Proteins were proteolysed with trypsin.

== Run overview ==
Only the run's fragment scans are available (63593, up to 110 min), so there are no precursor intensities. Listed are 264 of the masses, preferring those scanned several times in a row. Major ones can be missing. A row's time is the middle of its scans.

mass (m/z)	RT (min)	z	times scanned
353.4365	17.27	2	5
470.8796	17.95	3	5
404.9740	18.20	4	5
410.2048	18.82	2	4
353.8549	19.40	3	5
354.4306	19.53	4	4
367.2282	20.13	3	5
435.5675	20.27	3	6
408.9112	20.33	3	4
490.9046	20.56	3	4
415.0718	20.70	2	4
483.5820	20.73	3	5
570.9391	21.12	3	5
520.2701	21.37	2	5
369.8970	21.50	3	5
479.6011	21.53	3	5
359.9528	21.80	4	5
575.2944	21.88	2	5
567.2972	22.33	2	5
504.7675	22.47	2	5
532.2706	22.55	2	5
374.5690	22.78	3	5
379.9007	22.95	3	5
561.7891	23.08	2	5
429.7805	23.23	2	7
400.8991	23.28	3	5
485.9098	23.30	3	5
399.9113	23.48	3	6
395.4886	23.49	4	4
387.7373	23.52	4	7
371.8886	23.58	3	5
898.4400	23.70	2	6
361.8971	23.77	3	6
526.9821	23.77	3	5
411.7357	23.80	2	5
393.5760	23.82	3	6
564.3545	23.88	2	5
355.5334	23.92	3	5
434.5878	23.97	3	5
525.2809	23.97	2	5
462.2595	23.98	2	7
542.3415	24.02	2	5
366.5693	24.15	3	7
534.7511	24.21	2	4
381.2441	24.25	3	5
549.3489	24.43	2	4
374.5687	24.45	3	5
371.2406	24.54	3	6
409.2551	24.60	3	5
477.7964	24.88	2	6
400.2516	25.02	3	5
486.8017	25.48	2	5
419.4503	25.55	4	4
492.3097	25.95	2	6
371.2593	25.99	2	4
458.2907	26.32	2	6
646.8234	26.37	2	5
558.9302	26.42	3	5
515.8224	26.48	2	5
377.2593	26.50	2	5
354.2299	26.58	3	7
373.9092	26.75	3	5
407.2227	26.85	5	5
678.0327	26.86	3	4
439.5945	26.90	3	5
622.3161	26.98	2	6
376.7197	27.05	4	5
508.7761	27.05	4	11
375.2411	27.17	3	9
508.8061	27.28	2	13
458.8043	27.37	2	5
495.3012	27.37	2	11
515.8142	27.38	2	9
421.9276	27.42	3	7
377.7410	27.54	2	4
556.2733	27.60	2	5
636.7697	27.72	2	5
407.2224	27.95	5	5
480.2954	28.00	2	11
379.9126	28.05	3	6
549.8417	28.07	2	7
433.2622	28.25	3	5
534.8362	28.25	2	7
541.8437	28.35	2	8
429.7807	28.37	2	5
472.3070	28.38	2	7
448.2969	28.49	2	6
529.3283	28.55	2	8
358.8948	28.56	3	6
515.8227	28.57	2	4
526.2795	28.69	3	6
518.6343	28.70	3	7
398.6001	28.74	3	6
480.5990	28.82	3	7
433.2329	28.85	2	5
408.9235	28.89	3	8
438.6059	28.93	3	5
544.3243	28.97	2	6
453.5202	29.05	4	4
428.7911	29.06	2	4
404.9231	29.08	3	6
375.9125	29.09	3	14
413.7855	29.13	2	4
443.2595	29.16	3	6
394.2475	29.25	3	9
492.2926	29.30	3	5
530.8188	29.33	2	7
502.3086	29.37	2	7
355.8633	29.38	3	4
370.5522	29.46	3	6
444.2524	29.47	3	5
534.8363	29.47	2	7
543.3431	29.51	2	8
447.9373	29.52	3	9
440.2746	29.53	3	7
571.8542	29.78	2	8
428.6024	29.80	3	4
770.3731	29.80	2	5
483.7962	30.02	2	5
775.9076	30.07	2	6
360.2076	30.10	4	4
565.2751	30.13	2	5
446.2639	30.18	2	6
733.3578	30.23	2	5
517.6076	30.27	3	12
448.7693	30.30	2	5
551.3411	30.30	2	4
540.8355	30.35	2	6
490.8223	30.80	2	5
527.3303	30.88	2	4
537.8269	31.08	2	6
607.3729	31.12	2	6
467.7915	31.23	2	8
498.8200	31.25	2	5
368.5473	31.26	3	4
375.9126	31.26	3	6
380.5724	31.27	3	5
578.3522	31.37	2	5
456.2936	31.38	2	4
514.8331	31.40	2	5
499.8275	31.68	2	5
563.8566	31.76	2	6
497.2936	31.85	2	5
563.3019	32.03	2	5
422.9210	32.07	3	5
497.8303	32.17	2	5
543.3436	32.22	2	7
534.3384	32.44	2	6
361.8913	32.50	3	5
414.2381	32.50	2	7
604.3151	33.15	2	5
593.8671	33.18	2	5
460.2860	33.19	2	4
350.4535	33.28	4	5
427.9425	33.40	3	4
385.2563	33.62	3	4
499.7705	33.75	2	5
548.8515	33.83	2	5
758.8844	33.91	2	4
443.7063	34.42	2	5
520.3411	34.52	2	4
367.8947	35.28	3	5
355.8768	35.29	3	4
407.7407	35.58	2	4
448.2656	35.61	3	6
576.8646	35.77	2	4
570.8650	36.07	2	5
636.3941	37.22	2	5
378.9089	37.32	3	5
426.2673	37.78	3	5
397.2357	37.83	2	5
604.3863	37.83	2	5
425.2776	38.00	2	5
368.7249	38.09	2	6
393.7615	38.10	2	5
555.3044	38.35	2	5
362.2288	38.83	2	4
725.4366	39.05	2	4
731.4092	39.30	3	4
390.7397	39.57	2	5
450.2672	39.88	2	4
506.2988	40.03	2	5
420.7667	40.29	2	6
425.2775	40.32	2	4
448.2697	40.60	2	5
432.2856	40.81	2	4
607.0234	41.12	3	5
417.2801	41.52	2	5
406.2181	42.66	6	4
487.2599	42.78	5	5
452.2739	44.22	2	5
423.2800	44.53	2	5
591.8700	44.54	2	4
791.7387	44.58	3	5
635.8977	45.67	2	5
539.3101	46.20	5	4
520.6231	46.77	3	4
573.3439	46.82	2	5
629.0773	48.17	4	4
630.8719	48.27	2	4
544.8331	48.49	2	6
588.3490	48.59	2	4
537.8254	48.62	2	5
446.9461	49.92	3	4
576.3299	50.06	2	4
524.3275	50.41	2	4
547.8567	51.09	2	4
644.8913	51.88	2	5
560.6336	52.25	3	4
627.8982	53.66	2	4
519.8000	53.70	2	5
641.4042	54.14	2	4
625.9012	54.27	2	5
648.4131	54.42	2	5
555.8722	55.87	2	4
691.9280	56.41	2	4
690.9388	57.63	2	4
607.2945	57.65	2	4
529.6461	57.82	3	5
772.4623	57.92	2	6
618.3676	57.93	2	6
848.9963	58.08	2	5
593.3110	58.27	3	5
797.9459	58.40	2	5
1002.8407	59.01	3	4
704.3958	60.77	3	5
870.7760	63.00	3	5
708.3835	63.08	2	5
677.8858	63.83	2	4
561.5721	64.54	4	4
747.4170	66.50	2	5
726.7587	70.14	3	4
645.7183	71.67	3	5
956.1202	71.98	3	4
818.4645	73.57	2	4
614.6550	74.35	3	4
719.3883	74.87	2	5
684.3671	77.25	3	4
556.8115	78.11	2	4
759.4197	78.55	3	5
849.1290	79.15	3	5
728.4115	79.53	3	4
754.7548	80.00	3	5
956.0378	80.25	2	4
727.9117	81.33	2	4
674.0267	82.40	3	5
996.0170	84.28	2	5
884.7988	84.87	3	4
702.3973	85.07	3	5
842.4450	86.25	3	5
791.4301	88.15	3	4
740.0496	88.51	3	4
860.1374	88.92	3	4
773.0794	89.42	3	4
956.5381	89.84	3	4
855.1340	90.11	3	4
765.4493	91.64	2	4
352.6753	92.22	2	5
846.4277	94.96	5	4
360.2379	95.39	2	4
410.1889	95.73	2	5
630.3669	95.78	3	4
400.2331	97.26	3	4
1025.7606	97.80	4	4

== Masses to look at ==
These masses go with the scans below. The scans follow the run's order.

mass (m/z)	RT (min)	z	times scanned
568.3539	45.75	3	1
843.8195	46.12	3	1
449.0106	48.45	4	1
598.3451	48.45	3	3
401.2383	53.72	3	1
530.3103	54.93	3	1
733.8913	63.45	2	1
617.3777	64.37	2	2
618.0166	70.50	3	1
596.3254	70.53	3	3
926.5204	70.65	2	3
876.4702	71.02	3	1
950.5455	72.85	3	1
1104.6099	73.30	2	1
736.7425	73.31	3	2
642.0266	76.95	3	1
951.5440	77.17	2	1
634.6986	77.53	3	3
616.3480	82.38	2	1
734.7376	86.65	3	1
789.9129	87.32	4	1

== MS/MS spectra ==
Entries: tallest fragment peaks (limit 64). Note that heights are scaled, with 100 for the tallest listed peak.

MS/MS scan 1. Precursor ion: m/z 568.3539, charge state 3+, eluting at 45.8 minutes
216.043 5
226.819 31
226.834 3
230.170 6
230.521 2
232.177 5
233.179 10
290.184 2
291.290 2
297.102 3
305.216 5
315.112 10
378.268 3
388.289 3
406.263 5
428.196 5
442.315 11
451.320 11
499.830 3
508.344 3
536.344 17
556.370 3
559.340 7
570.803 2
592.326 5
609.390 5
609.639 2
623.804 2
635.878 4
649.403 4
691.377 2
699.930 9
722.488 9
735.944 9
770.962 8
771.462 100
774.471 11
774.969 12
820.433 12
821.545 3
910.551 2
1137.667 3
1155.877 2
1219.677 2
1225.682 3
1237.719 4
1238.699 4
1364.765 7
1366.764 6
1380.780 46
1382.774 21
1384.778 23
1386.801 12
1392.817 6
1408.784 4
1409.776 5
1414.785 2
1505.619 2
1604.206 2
Ion assignments: y1 +K(tmtpro) (451.320), y2 2+ +K(tmtpro) (442.315), y3 2+ +D (499.830), y4 2+ +L (556.370), y6 2+ +GE (649.403), b1 +(tmtpro)-T (406.263), b3 +GE (592.326), b5 +LD (820.433), a1 (378.268), tag ion (305.216)
Best hit: (tmtpro)-TGELDK(tmtpro)K(tmtpro) (0.80)

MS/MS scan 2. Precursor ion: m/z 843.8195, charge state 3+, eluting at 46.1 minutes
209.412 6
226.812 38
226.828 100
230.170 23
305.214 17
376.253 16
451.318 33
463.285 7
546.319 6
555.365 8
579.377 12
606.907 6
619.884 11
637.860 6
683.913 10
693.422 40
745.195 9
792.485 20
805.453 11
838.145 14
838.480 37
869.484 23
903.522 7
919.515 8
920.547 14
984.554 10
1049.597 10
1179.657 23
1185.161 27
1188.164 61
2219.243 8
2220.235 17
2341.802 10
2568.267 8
Ion assignments: y1 +K(tmtpro) (451.318), y2 +Q (579.377), y3 +N (693.422), y4 +V (792.485), y5 +Q (920.547), y6 +E (1049.597), b1 +(tmtpro)-A (376.253), b2 +S (463.285), b5 2+ +TLK(tmtpro) (555.365), b6 2+ +E (619.884), b7 2+ +Q (683.913), b9 2+ +NE (805.453), b10 2+ +Q (869.484), y5-NH3 (903.522), b3-H2O (546.319), precursor-NH3 3+ (838.145), tag ion (305.214), precursor-NH3 3+ isotope (838.480)
Best hit: (tmtpro)-ASTLK(tmtpro)EQNEQVNQK(tmtpro) (0.99)

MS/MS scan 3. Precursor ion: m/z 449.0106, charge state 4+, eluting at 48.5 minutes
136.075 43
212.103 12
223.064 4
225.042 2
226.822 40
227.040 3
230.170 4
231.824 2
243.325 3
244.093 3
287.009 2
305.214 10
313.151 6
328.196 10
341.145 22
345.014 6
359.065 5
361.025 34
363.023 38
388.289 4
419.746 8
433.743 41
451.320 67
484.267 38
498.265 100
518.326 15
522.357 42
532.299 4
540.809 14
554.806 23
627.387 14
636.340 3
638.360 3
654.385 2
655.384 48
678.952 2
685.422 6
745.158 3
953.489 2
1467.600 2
Ion assignments: y1 +K(tmtpro) (451.320), y2 +A (522.357), y3 +Y (685.422), y8 2+ (638.360), b2 +(tmtpro)-VN (518.326), b3 +H (655.384), b3 2+ (328.196), b5 2+ +PN (433.743), b6 2+ +E (498.265), b7 2+ +L (554.806), b8 2+ +Y (636.340), a3 (627.387), internal-PN (212.103), internal-NE (244.093), internal-PNE (341.145), imm. Y (136.075), tag ion (305.214)
Best hit: (tmtpro)-VNHPNELYAK(tmtpro) (0.99)

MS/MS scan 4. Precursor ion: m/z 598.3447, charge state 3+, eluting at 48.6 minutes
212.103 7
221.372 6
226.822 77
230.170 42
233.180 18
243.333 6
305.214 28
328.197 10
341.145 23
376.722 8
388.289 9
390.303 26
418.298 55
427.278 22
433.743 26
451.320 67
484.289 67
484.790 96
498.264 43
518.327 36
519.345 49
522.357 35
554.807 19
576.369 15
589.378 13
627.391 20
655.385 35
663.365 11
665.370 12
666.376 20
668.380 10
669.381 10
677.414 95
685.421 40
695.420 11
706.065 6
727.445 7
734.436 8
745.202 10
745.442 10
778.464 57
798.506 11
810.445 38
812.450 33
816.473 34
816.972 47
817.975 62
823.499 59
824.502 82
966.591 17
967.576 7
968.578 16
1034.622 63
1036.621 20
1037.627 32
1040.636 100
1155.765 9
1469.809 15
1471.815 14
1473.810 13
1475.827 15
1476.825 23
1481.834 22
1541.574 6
The same neutral mass as scan 3, in a different charge state and at about the same time. The peaks in common include scan 3's b3, b3 2+, b5 2+, b6 2+, b7 2+, y1, y2 and y3.
Ion assignments: y1 +K(tmtpro) (451.320), y2 +A (522.357), y3 +Y (685.421), y4 +L (798.506), b2 +(tmtpro)-VN (518.327), b3 +H (655.385), b3 2+ (328.197), b4 2+ +P (376.722), b5 2+ +N (433.743), b6 2+ +E (498.264), b7 2+ +L (554.807), a3 (627.391), tag ion (305.214)
Best hit: (tmtpro)-VNHPNELYAK(tmtpro) (0.99)

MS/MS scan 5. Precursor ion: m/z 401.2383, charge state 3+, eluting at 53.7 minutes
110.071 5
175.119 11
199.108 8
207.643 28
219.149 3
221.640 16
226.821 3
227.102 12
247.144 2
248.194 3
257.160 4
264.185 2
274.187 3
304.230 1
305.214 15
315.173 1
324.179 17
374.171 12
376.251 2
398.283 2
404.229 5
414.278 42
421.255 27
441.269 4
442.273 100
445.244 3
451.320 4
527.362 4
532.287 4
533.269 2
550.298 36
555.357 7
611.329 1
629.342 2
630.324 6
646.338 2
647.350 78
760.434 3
Ion assignments: y1 +R (175.119), y2 +V (274.187), y3 +F (421.255), y4 +E (550.298), y5 +P (647.350), y5 2+ (324.179), y6 +I (760.434), b1 +(tmtpro)-H (442.273), b1 2+ (221.640), b2 +I (555.357), y2-NH3 (257.160), y3-NH3 (404.229), y4-H2O (532.287), y4-NH3 (533.269), y5-H2O (629.342), y5-NH3 (630.324), y5-H2O 2+ (315.173), a1 (414.278), a2 (527.362), internal-PE-CO (199.108), internal-FV-CO (219.149), internal-PE (227.102), internal-FV (247.144), internal-PEF (374.171), imm. H (110.071), tag ion (305.214)
Best hit: (tmtpro)-HIPEFVR (0.99)

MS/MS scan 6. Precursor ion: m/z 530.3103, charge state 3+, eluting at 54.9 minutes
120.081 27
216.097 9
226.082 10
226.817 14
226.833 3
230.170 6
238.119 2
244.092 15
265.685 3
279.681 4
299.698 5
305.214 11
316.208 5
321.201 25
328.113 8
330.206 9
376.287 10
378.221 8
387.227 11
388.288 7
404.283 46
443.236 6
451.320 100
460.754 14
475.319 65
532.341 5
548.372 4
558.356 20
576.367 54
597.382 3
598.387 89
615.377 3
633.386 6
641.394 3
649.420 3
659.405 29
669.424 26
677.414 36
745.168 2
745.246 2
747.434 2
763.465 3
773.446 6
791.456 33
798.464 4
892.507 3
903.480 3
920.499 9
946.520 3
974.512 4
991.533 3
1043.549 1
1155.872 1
Ion assignments: y1 +K(tmtpro) (451.320), y2 +F (598.387), y2 2+ (299.698), y3 +A (669.424), y4 +E (798.464), b1 +(tmtpro)-V (404.283), b2 +A (475.319), b3 +T (576.367), b4 +T (677.414), b5 +N (791.456), b6 +E (920.499), b7 +A (991.533), b3-H2O (558.356), b4-H2O (659.405), b5-H2O (773.446), b6-NH3 (903.480), b7-NH3 (974.512), a1 (376.287), a3 (548.372), a4 (649.420), a5 (763.465), a6 (892.507), internal-TN (216.097), internal-NE-H2O (226.082), internal-NE (244.092), imm. F (120.081), tag ion (305.214)
Best hit: (tmtpro)-VATTNEAFK(tmtpro) (0.99)

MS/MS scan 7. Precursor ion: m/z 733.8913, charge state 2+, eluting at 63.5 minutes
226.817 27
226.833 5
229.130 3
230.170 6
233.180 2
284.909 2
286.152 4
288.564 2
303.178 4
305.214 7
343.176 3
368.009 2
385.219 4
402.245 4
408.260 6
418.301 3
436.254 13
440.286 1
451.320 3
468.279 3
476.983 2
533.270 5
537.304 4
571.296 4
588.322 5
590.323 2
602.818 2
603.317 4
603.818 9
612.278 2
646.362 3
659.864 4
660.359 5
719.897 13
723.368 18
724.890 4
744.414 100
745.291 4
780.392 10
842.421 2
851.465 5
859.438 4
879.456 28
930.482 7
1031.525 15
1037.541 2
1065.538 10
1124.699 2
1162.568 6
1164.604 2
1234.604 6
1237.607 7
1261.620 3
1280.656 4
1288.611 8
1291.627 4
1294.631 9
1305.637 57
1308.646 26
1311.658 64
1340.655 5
Ion assignments: y3 +GAR (303.178), y4 +V (402.245), y5 +W (588.322), y7 +GV (744.414), y8 +D (859.438), y9 +A (930.482), y10 +T (1031.525), b1 +(tmtpro)-M (436.254), b2 +T (537.304), b4 +AD (723.368), b5 +G (780.392), b6 +V (879.456), b7 +W (1065.538), b8 +V (1164.604), y2-NH3 (229.130), y3-NH3 (286.152), y4-NH3 (385.219), y5-NH3 (571.296), y8-NH3 (842.421), b3-H2O (590.323), a1 (408.260), a6 (851.465), a7 (1037.541), precursor-H2O 2+ (724.890), internal-GVW (343.176), tag ion (305.214)
Best hit: (tmtpro)-MTADGVWVGAR (0.99)

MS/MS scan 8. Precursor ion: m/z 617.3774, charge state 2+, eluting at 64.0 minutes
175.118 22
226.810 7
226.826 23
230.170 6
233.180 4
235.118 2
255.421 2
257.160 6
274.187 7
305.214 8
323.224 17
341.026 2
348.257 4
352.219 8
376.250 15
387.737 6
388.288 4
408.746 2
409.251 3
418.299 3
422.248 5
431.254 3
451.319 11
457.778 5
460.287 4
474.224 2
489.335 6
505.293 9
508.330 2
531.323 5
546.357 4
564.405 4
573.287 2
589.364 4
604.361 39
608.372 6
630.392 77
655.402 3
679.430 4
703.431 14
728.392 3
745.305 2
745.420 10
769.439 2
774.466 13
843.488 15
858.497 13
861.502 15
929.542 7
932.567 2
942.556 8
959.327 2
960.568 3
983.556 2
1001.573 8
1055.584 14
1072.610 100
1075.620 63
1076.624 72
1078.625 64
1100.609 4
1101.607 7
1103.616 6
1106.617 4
Ion assignments: y1 +R (175.118), y2 +V (274.187), y4 +SV (460.287), y5 +A (531.323), y6 +V (630.392), y7 +D (745.420), y8 +I (858.497), b1 +(tmtpro)-A (376.250), b2 +I (489.335), b3 +D (604.361), b4 +V (703.431), b5 +A (774.466), b6 +S (861.502), b7 +V (960.568), y2-NH3 (257.160), y7-NH3 (728.392), b6-H2O (843.488), b7-H2O (942.556), a1 (348.257), a7 (932.567), precursor-H2O 2+ (608.372), tag ion (305.214)
Best hit: (tmtpro)-AIDVASVVR (0.99)

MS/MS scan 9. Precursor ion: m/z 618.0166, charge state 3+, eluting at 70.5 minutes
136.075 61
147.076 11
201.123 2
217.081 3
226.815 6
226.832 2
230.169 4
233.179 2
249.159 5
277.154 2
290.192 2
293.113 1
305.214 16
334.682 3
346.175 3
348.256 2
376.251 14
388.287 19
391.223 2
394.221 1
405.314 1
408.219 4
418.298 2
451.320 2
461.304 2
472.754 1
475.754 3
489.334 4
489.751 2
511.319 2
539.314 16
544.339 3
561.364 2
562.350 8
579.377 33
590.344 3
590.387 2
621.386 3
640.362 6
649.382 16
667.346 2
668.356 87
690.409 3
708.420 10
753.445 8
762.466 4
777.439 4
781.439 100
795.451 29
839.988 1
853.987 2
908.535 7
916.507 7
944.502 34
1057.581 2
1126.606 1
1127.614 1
Ion assignments: y1 +Q (147.076), y2 +K(tmtpro) (579.377), y2 2+ (290.192), y3 +E (708.420), y4 +S (795.451), y5 +L (908.535), b1 +(tmtpro)-A (376.251), b2 +Y (539.314), b3 +E (668.356), b4 +L (781.439), b5 +Y (944.502), b6 +L (1057.581), y2-H2O (561.364), y2-NH3 (562.350), y3-H2O (690.409), y4-H2O (777.439), b7-H2O (1126.606), a1 (348.256), a2 (511.319), a3 (640.362), a4 (753.445), a5 (916.507), internal-LS (201.123), internal-SE (217.081), internal-LY-CO (249.159), internal-LY (277.154), internal-YE (293.113), internal-SEK(tmtpro) (649.382), internal-LSEK(tmtpro) (762.466), imm. Y (136.075), tag ion (305.214)
Best hit: (tmtpro)-AYELYLSEK(tmtpro)Q (0.99)

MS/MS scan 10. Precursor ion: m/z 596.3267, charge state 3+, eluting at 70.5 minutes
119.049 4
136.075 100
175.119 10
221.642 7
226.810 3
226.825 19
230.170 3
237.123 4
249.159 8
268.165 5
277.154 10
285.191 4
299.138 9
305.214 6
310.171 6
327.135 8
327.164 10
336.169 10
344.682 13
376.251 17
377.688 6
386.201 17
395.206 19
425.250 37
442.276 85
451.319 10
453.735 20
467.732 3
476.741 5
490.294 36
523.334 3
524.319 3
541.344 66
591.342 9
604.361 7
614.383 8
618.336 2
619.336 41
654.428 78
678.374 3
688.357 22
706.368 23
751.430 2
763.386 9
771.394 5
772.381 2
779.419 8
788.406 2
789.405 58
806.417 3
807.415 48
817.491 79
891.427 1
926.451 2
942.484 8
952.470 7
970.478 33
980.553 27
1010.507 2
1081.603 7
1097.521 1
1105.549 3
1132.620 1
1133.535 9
Ion assignments: y1 +R (175.119), y4 +PGI (442.276), y4 2+ (221.642), y5 +V (541.344), y6 +I (654.428), y7 +Y (817.491), y8 +Y (980.553), y9 +T (1081.603), b1 +(tmtpro)-A (376.251), b2 +N (490.294), b3 +E (619.336), b4 +S (706.368), b5 +T (807.415), b6 +Y (970.478), b7 +Y (1133.535), y4-NH3 (425.250), y5-NH3 (524.319), b4-H2O (688.357), b5-H2O (789.405), b6-H2O (952.470), a3 (591.342), a4 (678.374), a5 (779.419), a6 (942.484), a7 (1105.549), internal-YI-CO (249.159), internal-PGI (268.165), internal-YI (277.154), internal-YY-CO (299.138), internal-YY (327.135), imm. Y (136.075), tag ion (305.214)
Best hit: (tmtpro)-ANESTYYIVPGIR (0.99)

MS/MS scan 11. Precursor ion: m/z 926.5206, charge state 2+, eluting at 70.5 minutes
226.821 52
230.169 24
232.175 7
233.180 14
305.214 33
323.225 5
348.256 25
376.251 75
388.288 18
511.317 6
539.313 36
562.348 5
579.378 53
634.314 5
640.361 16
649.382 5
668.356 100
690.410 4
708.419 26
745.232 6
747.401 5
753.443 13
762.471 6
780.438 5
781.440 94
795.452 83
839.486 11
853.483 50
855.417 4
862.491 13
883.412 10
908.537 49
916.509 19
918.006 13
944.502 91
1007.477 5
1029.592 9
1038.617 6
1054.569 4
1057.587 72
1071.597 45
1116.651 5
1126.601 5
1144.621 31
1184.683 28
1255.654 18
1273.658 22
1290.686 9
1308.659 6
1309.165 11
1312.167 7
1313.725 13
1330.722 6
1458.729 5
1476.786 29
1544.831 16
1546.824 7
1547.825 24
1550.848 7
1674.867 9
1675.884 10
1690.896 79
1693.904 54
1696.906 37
The same neutral mass as scan 9, at another charge and at about the same time. Shared peaks include that scan's b3, b4, b5, b6, y2, y3, y4 and y5.
Ion assignments: y2 +K(tmtpro)Q (579.378), y3 +E (708.419), y4 +S (795.452), y5 +L (908.537), y6 +Y (1071.597), y7 +L (1184.683), y8 +E (1313.725), y9 +Y (1476.786), b1 +(tmtpro)-A (376.251), b2 +Y (539.313), b3 +E (668.356), b4 +L (781.440), b5 +Y (944.502), b6 +L (1057.587), b7 +S (1144.621), b8 +E (1273.658), b9 2+ +K(tmtpro) (853.483), y2-NH3 (562.348), y3-H2O (690.410), y6-NH3 (1054.569), b7-H2O (1126.601), b8-H2O (1255.654), a1 (348.256), a2 (511.317), a3 (640.361), a4 (753.443), a5 (916.509), a6 (1029.592), precursor-NH3 2+ (918.006), internal-SEK(tmtpro) (649.382), internal-LSEK(tmtpro) (762.471), tag ion (305.214)
Best hit: (tmtpro)-AYELYLSEK(tmtpro)Q (0.99)

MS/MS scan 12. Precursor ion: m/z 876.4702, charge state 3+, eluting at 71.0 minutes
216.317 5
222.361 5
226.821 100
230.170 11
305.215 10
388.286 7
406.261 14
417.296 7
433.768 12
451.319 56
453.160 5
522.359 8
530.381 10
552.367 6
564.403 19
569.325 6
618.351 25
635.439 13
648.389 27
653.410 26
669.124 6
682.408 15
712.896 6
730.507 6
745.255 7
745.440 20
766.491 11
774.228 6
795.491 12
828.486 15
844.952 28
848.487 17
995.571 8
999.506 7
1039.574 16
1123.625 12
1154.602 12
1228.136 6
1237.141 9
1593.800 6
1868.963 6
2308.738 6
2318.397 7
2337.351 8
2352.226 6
Ion assignments: y1 +K(tmtpro) (451.319), y2 +A (522.359), y7 (1039.574), y8 +N(deam) (1154.602), b1 +(tmtpro)-T (406.261), b2 +Y (569.325), b3 +I (682.408), b4 +I (795.491), b6 +AE (995.571), b8 +AG (1123.625), tag ion (305.215)
Best hit: (tmtpro)-TYIIAEAGVNHN(deam)GSLEMAK(tmtpro) (0.90)

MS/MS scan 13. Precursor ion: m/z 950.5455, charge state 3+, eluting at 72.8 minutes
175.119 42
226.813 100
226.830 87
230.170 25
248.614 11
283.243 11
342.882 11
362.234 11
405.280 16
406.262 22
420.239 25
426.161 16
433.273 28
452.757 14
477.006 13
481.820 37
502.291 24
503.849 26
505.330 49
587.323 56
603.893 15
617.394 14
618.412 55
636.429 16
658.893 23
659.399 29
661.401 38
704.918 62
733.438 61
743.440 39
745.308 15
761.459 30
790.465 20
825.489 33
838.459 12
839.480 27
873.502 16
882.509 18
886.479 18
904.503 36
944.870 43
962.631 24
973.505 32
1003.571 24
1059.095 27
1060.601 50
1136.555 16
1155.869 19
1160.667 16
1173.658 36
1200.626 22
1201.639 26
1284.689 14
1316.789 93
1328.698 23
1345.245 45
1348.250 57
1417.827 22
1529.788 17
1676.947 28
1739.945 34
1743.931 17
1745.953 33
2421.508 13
Ion assignments: y1 +R (175.119), y5 (962.631), y5 2+ (481.820), y9 (1316.789), y9 2+ (658.893), y10 +T (1417.827), y13 +GTT (1676.947), y18 2+ (1059.095), b1 +(tmtpro)-T (406.262), b2 +V (505.330), b3 +L (618.412), b4 +N(deam) (733.438), b5 +G (790.465), b6 +N (904.503), b7 +V (1003.571), b8 +G (1060.601), precursor-NH3 3+ (944.870), y9 2+ isotope (659.399)
Best hit: (tmtpro)-TVLN(deam)GNVGIGTTTPAADLEIK(tmtpro)R (0.99)

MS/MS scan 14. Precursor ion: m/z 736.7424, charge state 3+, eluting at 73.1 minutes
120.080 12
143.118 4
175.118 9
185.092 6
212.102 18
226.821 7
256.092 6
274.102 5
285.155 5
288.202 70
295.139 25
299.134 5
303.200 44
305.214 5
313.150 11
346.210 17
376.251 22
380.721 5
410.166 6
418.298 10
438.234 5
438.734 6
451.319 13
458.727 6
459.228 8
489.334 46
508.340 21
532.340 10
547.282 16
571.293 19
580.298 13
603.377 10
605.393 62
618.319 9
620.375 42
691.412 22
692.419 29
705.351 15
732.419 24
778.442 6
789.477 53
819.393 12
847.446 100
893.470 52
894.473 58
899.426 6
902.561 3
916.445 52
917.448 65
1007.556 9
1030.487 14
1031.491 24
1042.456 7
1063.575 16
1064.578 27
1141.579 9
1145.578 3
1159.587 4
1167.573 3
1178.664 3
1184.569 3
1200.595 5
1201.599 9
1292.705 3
Ion assignments: y1 +K(tmtpro) (451.319), y2 +G (508.340), y3 +P (605.393), y3 2+ (303.200), y4 +S (692.419), y5 +P (789.477), y6 +L (902.561), b1 +(tmtpro)-I (418.298), b2 +N (532.340), b3 +A (603.377), b4 +E (732.419), b5 +D (847.446), b8 +PNT (1159.587), b8-H2O (1141.579), internal-PNT-H2O (295.139), internal-PNT (313.150), imm. F (120.080), tag ion (305.214)
Best hit: (tmtpro)-INAEDPNTFLPSPGK(tmtpro) (0.99)
Probable second peptide in the scan: (tmtpro)-AIMASDLGLNPNSAGSDIR, charge 3, m/z 736.05; its peaks: y1 (175.118), y2 (288.202), b2 (489.334), y5 (547.282), y6 (618.319), b3 (620.375), b4 (691.412), y7 (705.351), b5 (778.442), y8 (819.393), b6 (893.470), y9 (916.445), y10 (1030.487), b8 (1063.575), y12 (1200.595)

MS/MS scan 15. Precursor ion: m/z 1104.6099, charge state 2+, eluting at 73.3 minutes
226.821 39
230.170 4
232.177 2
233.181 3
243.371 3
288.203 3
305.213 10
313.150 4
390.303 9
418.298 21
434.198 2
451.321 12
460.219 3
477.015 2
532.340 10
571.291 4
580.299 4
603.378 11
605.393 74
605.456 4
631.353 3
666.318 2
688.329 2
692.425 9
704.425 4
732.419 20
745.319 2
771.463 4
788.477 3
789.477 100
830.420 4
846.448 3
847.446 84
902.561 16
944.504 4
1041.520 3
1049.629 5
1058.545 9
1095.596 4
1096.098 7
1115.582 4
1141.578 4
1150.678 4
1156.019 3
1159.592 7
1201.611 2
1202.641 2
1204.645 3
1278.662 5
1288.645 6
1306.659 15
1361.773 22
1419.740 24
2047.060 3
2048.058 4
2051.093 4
The same neutral mass as scan 14, in a different charge state and at about the same time. Shared peaks include scan 14's b4, b5, b8, y1, y3, y4, y5 and y6.
Ion assignments: y1 +K(tmtpro) (451.321), y3 +PG (605.393), y4 +S (692.425), y5 +P (789.477), y6 +L (902.561), y7 +F (1049.629), y8 +T (1150.678), y10 +PN (1361.773), b1 +(tmtpro)-I (418.298), b2 +N (532.340), b3 +A (603.378), b4 +E (732.419), b5 +D (847.446), b6 +P (944.504), b7 +N (1058.545), b8 +T (1159.592), b9 +F (1306.659), b10 +L (1419.740), y5-H2O (771.463), b5-NH3 (830.420), b7-NH3 (1041.520), b8-H2O (1141.578), b9-H2O (1288.645), a1 (390.303), a4 (704.425), a9 (1278.662), precursor-H2O 2+ (1095.596), precursor-NH3 2+ (1096.098), internal-PNT (313.150), internal-PNTF (460.219), tag ion (305.213)
Best hit: (tmtpro)-INAEDPNTFLPSPGK(tmtpro) (0.99)

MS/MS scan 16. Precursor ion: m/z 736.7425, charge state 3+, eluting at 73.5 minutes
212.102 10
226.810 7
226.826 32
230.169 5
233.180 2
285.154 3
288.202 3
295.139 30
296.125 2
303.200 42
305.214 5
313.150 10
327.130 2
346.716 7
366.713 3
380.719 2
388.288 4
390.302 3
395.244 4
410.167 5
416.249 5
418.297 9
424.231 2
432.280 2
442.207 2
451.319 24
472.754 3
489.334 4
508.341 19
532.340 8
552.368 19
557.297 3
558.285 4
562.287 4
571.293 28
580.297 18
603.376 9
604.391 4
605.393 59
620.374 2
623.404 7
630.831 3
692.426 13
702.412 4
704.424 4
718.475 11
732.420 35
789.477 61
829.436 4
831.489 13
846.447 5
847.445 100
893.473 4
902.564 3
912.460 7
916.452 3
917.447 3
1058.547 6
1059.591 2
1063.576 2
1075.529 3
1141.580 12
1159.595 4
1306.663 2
Same precursor as scan 14 and at about the same time. Shared peaks include scan 14's b8, y1, y2, y3, y3 2+, y4, y5 and y6.
Ion assignments: y1 +K(tmtpro) (451.319), y2 +G (508.341), y3 +P (605.393), y3 2+ (303.200), y4 +S (692.426), y4 2+ (346.716), y5 +P (789.477), y5 2+ (395.244), y6 +L (902.564), b1 +(tmtpro)-I (418.297), b2 +N (532.340), b3 +A (603.376), b4 +E (732.420), b5 +D (847.445), b7 +PN (1058.547), b8 +T (1159.595), b9 +F (1306.663), b5-H2O (829.436), b8-H2O (1141.580), a1 (390.302), a4 (704.424), internal-PN (212.102), internal-PNT-H2O (295.139), internal-PNT (313.150), internal-DPN (327.130), tag ion (305.214)
Best hit: (tmtpro)-INAEDPNTFLPSPGK(tmtpro) (0.99)
Probable second peptide in the scan: (tmtpro)-AIMASDLGLNPNSAGSDIR, charge 3, m/z 736.05; its peaks: y2 (288.202), b2 (489.334), b3 (620.374), b6 (893.473), y9 (916.452), b8 (1063.576)

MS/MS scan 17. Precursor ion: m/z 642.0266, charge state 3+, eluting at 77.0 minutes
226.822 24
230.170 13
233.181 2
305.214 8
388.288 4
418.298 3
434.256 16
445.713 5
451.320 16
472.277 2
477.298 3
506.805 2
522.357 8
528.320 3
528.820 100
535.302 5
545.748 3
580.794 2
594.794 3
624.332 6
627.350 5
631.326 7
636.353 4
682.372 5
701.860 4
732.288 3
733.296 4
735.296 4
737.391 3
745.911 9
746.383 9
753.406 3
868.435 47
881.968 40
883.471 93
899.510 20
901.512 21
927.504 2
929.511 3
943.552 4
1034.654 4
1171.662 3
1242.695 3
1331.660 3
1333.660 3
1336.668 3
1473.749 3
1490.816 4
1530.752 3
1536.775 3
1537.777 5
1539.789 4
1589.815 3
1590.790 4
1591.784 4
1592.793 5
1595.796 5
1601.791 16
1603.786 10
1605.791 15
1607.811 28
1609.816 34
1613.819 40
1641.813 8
Ion assignments: nothing assigned
Best hit: no peptide assigned

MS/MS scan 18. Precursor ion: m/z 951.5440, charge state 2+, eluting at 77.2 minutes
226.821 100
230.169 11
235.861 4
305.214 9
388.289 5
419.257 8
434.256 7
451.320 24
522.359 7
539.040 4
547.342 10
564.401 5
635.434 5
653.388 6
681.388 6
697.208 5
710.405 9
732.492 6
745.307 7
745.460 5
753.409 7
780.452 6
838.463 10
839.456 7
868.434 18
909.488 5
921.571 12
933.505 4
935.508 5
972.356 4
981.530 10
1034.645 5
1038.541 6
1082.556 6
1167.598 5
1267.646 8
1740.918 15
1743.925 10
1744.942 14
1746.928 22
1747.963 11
Ion assignments: y1 +K(tmtpro) (451.320), y2 +A (522.359), y3 +L (635.434), y6 +GQT (921.571), y7 +I (1034.645), b1 +(tmtpro)-E (434.256), b4 +TFA (753.409), b5 +D (868.434), b6 +I (981.530), b7 +G (1038.541), b9 +QT (1267.646), tag ion (305.214)
Best hit: (tmtpro)-ETFADIGQTLAK(tmtpro) (0.99)

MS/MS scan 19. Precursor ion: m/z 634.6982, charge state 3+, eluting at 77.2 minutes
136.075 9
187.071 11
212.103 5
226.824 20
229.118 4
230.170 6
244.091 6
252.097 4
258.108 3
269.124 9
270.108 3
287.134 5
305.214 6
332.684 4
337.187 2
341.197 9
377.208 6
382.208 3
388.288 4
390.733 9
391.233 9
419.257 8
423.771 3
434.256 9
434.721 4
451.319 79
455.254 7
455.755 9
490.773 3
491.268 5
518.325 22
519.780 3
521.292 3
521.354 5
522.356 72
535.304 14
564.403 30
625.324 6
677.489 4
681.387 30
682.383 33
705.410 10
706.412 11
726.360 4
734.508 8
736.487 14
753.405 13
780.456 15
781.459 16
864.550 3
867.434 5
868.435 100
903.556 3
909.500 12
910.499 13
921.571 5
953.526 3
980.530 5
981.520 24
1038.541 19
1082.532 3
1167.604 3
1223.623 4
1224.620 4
Same neutral mass as scan 18, in a different charge state and at about the same time. Shared peaks include that scan's b1, b4, b5, b6, b7, y1, y2 and y6.
Ion assignments: y1 +K(tmtpro) (451.319), y2 +A (522.356), y4 +TL (736.487), y5 +Q (864.550), y6 +G (921.571), b1 +(tmtpro)-E (434.256), b2 +T (535.304), b4 +FA (753.405), b5 +D (868.435), b6 +I (981.520), b7 +G (1038.541), y5-H2O 2+ (423.771), y6-H2O (903.556), a6 (953.526), internal-AD (187.071), internal-DI (229.118), internal-GQT-H2O (269.124), internal-GQT (287.134), tag ion (305.214)
Best hit: (tmtpro)-ETFADIGQTLAK(tmtpro) (0.99)
Probable second peptide in the scan: (tmtpro)-NVYVEAGEGLLK(tmtpro), charge 3, m/z 634.04; its peaks: b2 (518.325), y2 (564.403), y3 (677.489), b3 (681.387), y4 (734.508), b4 (780.456), b5 (909.500), b6 (980.530), b9 (1223.623)

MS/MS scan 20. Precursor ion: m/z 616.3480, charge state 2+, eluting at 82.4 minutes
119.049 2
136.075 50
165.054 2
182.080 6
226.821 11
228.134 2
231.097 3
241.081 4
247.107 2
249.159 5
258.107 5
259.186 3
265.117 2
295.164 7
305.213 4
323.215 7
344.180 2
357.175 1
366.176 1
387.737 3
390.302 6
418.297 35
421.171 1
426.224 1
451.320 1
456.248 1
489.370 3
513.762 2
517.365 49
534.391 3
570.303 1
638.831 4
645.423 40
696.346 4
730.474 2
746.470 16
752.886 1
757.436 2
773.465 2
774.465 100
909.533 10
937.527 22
Ion assignments: y1 +Y (182.080), y2 +L (295.164), b1 +(tmtpro)-L (418.297), b2 +V (517.365), b3 +Q (645.423), b4 +E (774.465), b5 +Y (937.527), b4-NH3 (757.436), a1 (390.302), a2 (489.370), a4 (746.470), a5 (909.533), internal-VQ (228.134), internal-QE (258.107), internal-VQE (357.175), internal-QEY (421.171), imm. Y (136.075), tag ion (305.213)
Best hit: (tmtpro)-LVQEYLY (0.99)

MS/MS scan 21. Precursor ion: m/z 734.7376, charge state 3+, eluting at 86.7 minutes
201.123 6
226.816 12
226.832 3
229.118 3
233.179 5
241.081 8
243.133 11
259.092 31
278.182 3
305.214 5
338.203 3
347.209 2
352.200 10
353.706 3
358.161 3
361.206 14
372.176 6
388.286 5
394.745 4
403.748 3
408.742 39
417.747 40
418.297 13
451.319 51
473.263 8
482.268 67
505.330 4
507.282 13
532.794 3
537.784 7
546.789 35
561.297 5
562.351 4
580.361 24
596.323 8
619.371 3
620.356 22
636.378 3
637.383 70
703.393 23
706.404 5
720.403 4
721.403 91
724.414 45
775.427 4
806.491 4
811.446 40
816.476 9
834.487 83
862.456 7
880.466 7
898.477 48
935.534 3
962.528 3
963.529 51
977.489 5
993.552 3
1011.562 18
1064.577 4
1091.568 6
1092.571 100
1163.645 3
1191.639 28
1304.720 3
Ion assignments: y5 (561.297), y9 (977.489), b1 +(tmtpro)-L (418.297), b2 2+ +H (278.182), b6 2+ (507.282), tag ion (305.214)
Best hit: (tmtpro)-LHLSEEVLSTLDGISRE (0.90)

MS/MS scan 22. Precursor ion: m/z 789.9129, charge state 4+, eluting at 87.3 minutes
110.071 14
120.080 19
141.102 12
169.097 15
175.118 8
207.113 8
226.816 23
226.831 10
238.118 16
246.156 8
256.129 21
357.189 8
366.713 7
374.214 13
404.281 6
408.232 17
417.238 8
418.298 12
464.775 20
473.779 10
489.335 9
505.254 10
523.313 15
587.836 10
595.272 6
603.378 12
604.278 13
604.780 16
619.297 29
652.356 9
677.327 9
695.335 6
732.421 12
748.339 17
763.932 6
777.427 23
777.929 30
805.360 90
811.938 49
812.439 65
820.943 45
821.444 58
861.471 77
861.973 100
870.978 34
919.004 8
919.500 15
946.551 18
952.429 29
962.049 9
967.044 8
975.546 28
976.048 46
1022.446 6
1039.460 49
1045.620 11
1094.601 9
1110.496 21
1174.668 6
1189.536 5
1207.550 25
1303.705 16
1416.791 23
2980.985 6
Ion assignments: y1 +R (175.118), y2 +A (246.156), y3 +Q (374.214), y4 +M (505.254), y5 +N (619.297), y6 +E (748.339), y7 +G (805.360), y8 +F (952.429), y9 +S (1039.460), y10 +A (1110.496), y11 +P (1207.550), y11 2+ (604.278), b1 +(tmtpro)-L (418.298), b2 +A (489.335), b3 +N (603.378), b4 +E (732.421), b6 +TL (946.551), b7 +V (1045.620), b8 +E (1174.668), b9 +E (1303.705), b10 +L (1416.791), b11 2+ +H (777.427), b12 2+ +S (820.943), b14 2+ +VP (919.004), b15 2+ +L (975.546), y3-NH3 (357.189), y11-H2O (1189.536), y11-H2O 2+ (595.272), b12-H2O 2+ (811.938), b13-H2O 2+ (861.471), b18-NH3 2+ (1094.601), internal-PA-CO (141.102), internal-PA (169.097), internal-PAS-H2O (238.118), internal-PAS (256.129), imm. H (110.071), imm. F (120.080), y11 2+ isotope (604.780), b11 2+ isotope (777.929), b12-H2O 2+ isotope (812.439), b12 2+ isotope (821.444), b13-H2O 2+ isotope (861.973), b14 2+ isotope (919.500), b15 2+ isotope (976.048)
Best hit: (tmtpro)-LANETLVEELHSVPLPASFGENMQAR (0.99)

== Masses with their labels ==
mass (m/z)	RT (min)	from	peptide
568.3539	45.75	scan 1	(tmtpro)-TGELDK(tmtpro)K(tmtpro) (uncertain)
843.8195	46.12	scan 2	(tmtpro)-ASTLK(tmtpro)EQNEQVNQK(tmtpro)
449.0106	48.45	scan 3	(tmtpro)-VNHPNELYAK(tmtpro)
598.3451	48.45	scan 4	(tmtpro)-VNHPNELYAK(tmtpro)
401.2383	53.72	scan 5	(tmtpro)-HIPEFVR
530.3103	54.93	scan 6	(tmtpro)-VATTNEAFK(tmtpro)
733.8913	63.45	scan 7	(tmtpro)-MTADGVWVGAR
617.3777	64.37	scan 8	(tmtpro)-AIDVASVVR
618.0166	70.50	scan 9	(tmtpro)-AYELYLSEK(tmtpro)Q
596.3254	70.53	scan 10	(tmtpro)-ANESTYYIVPGIR
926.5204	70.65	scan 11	(tmtpro)-AYELYLSEK(tmtpro)Q
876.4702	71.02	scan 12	(tmtpro)-TYIIAEAGVNHN(deam)GSLEMAK(tmtpro)
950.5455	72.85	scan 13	(tmtpro)-TVLN(deam)GNVGIGTTTPAADLEIK(tmtpro)R
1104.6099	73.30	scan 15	(tmtpro)-INAEDPNTFLPSPGK(tmtpro)
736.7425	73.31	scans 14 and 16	(tmtpro)-INAEDPNTFLPSPGK(tmtpro)
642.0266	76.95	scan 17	unlabelled
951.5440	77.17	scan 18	(tmtpro)-ETFADIGQTLAK(tmtpro)
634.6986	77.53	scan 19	(tmtpro)-ETFADIGQTLAK(tmtpro)
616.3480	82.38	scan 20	(tmtpro)-LVQEYLY
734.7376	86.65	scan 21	(tmtpro)-LHLSEEVLSTLDGISRE
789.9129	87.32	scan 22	(tmtpro)-LANETLVEELHSVPLPASFGENMQAR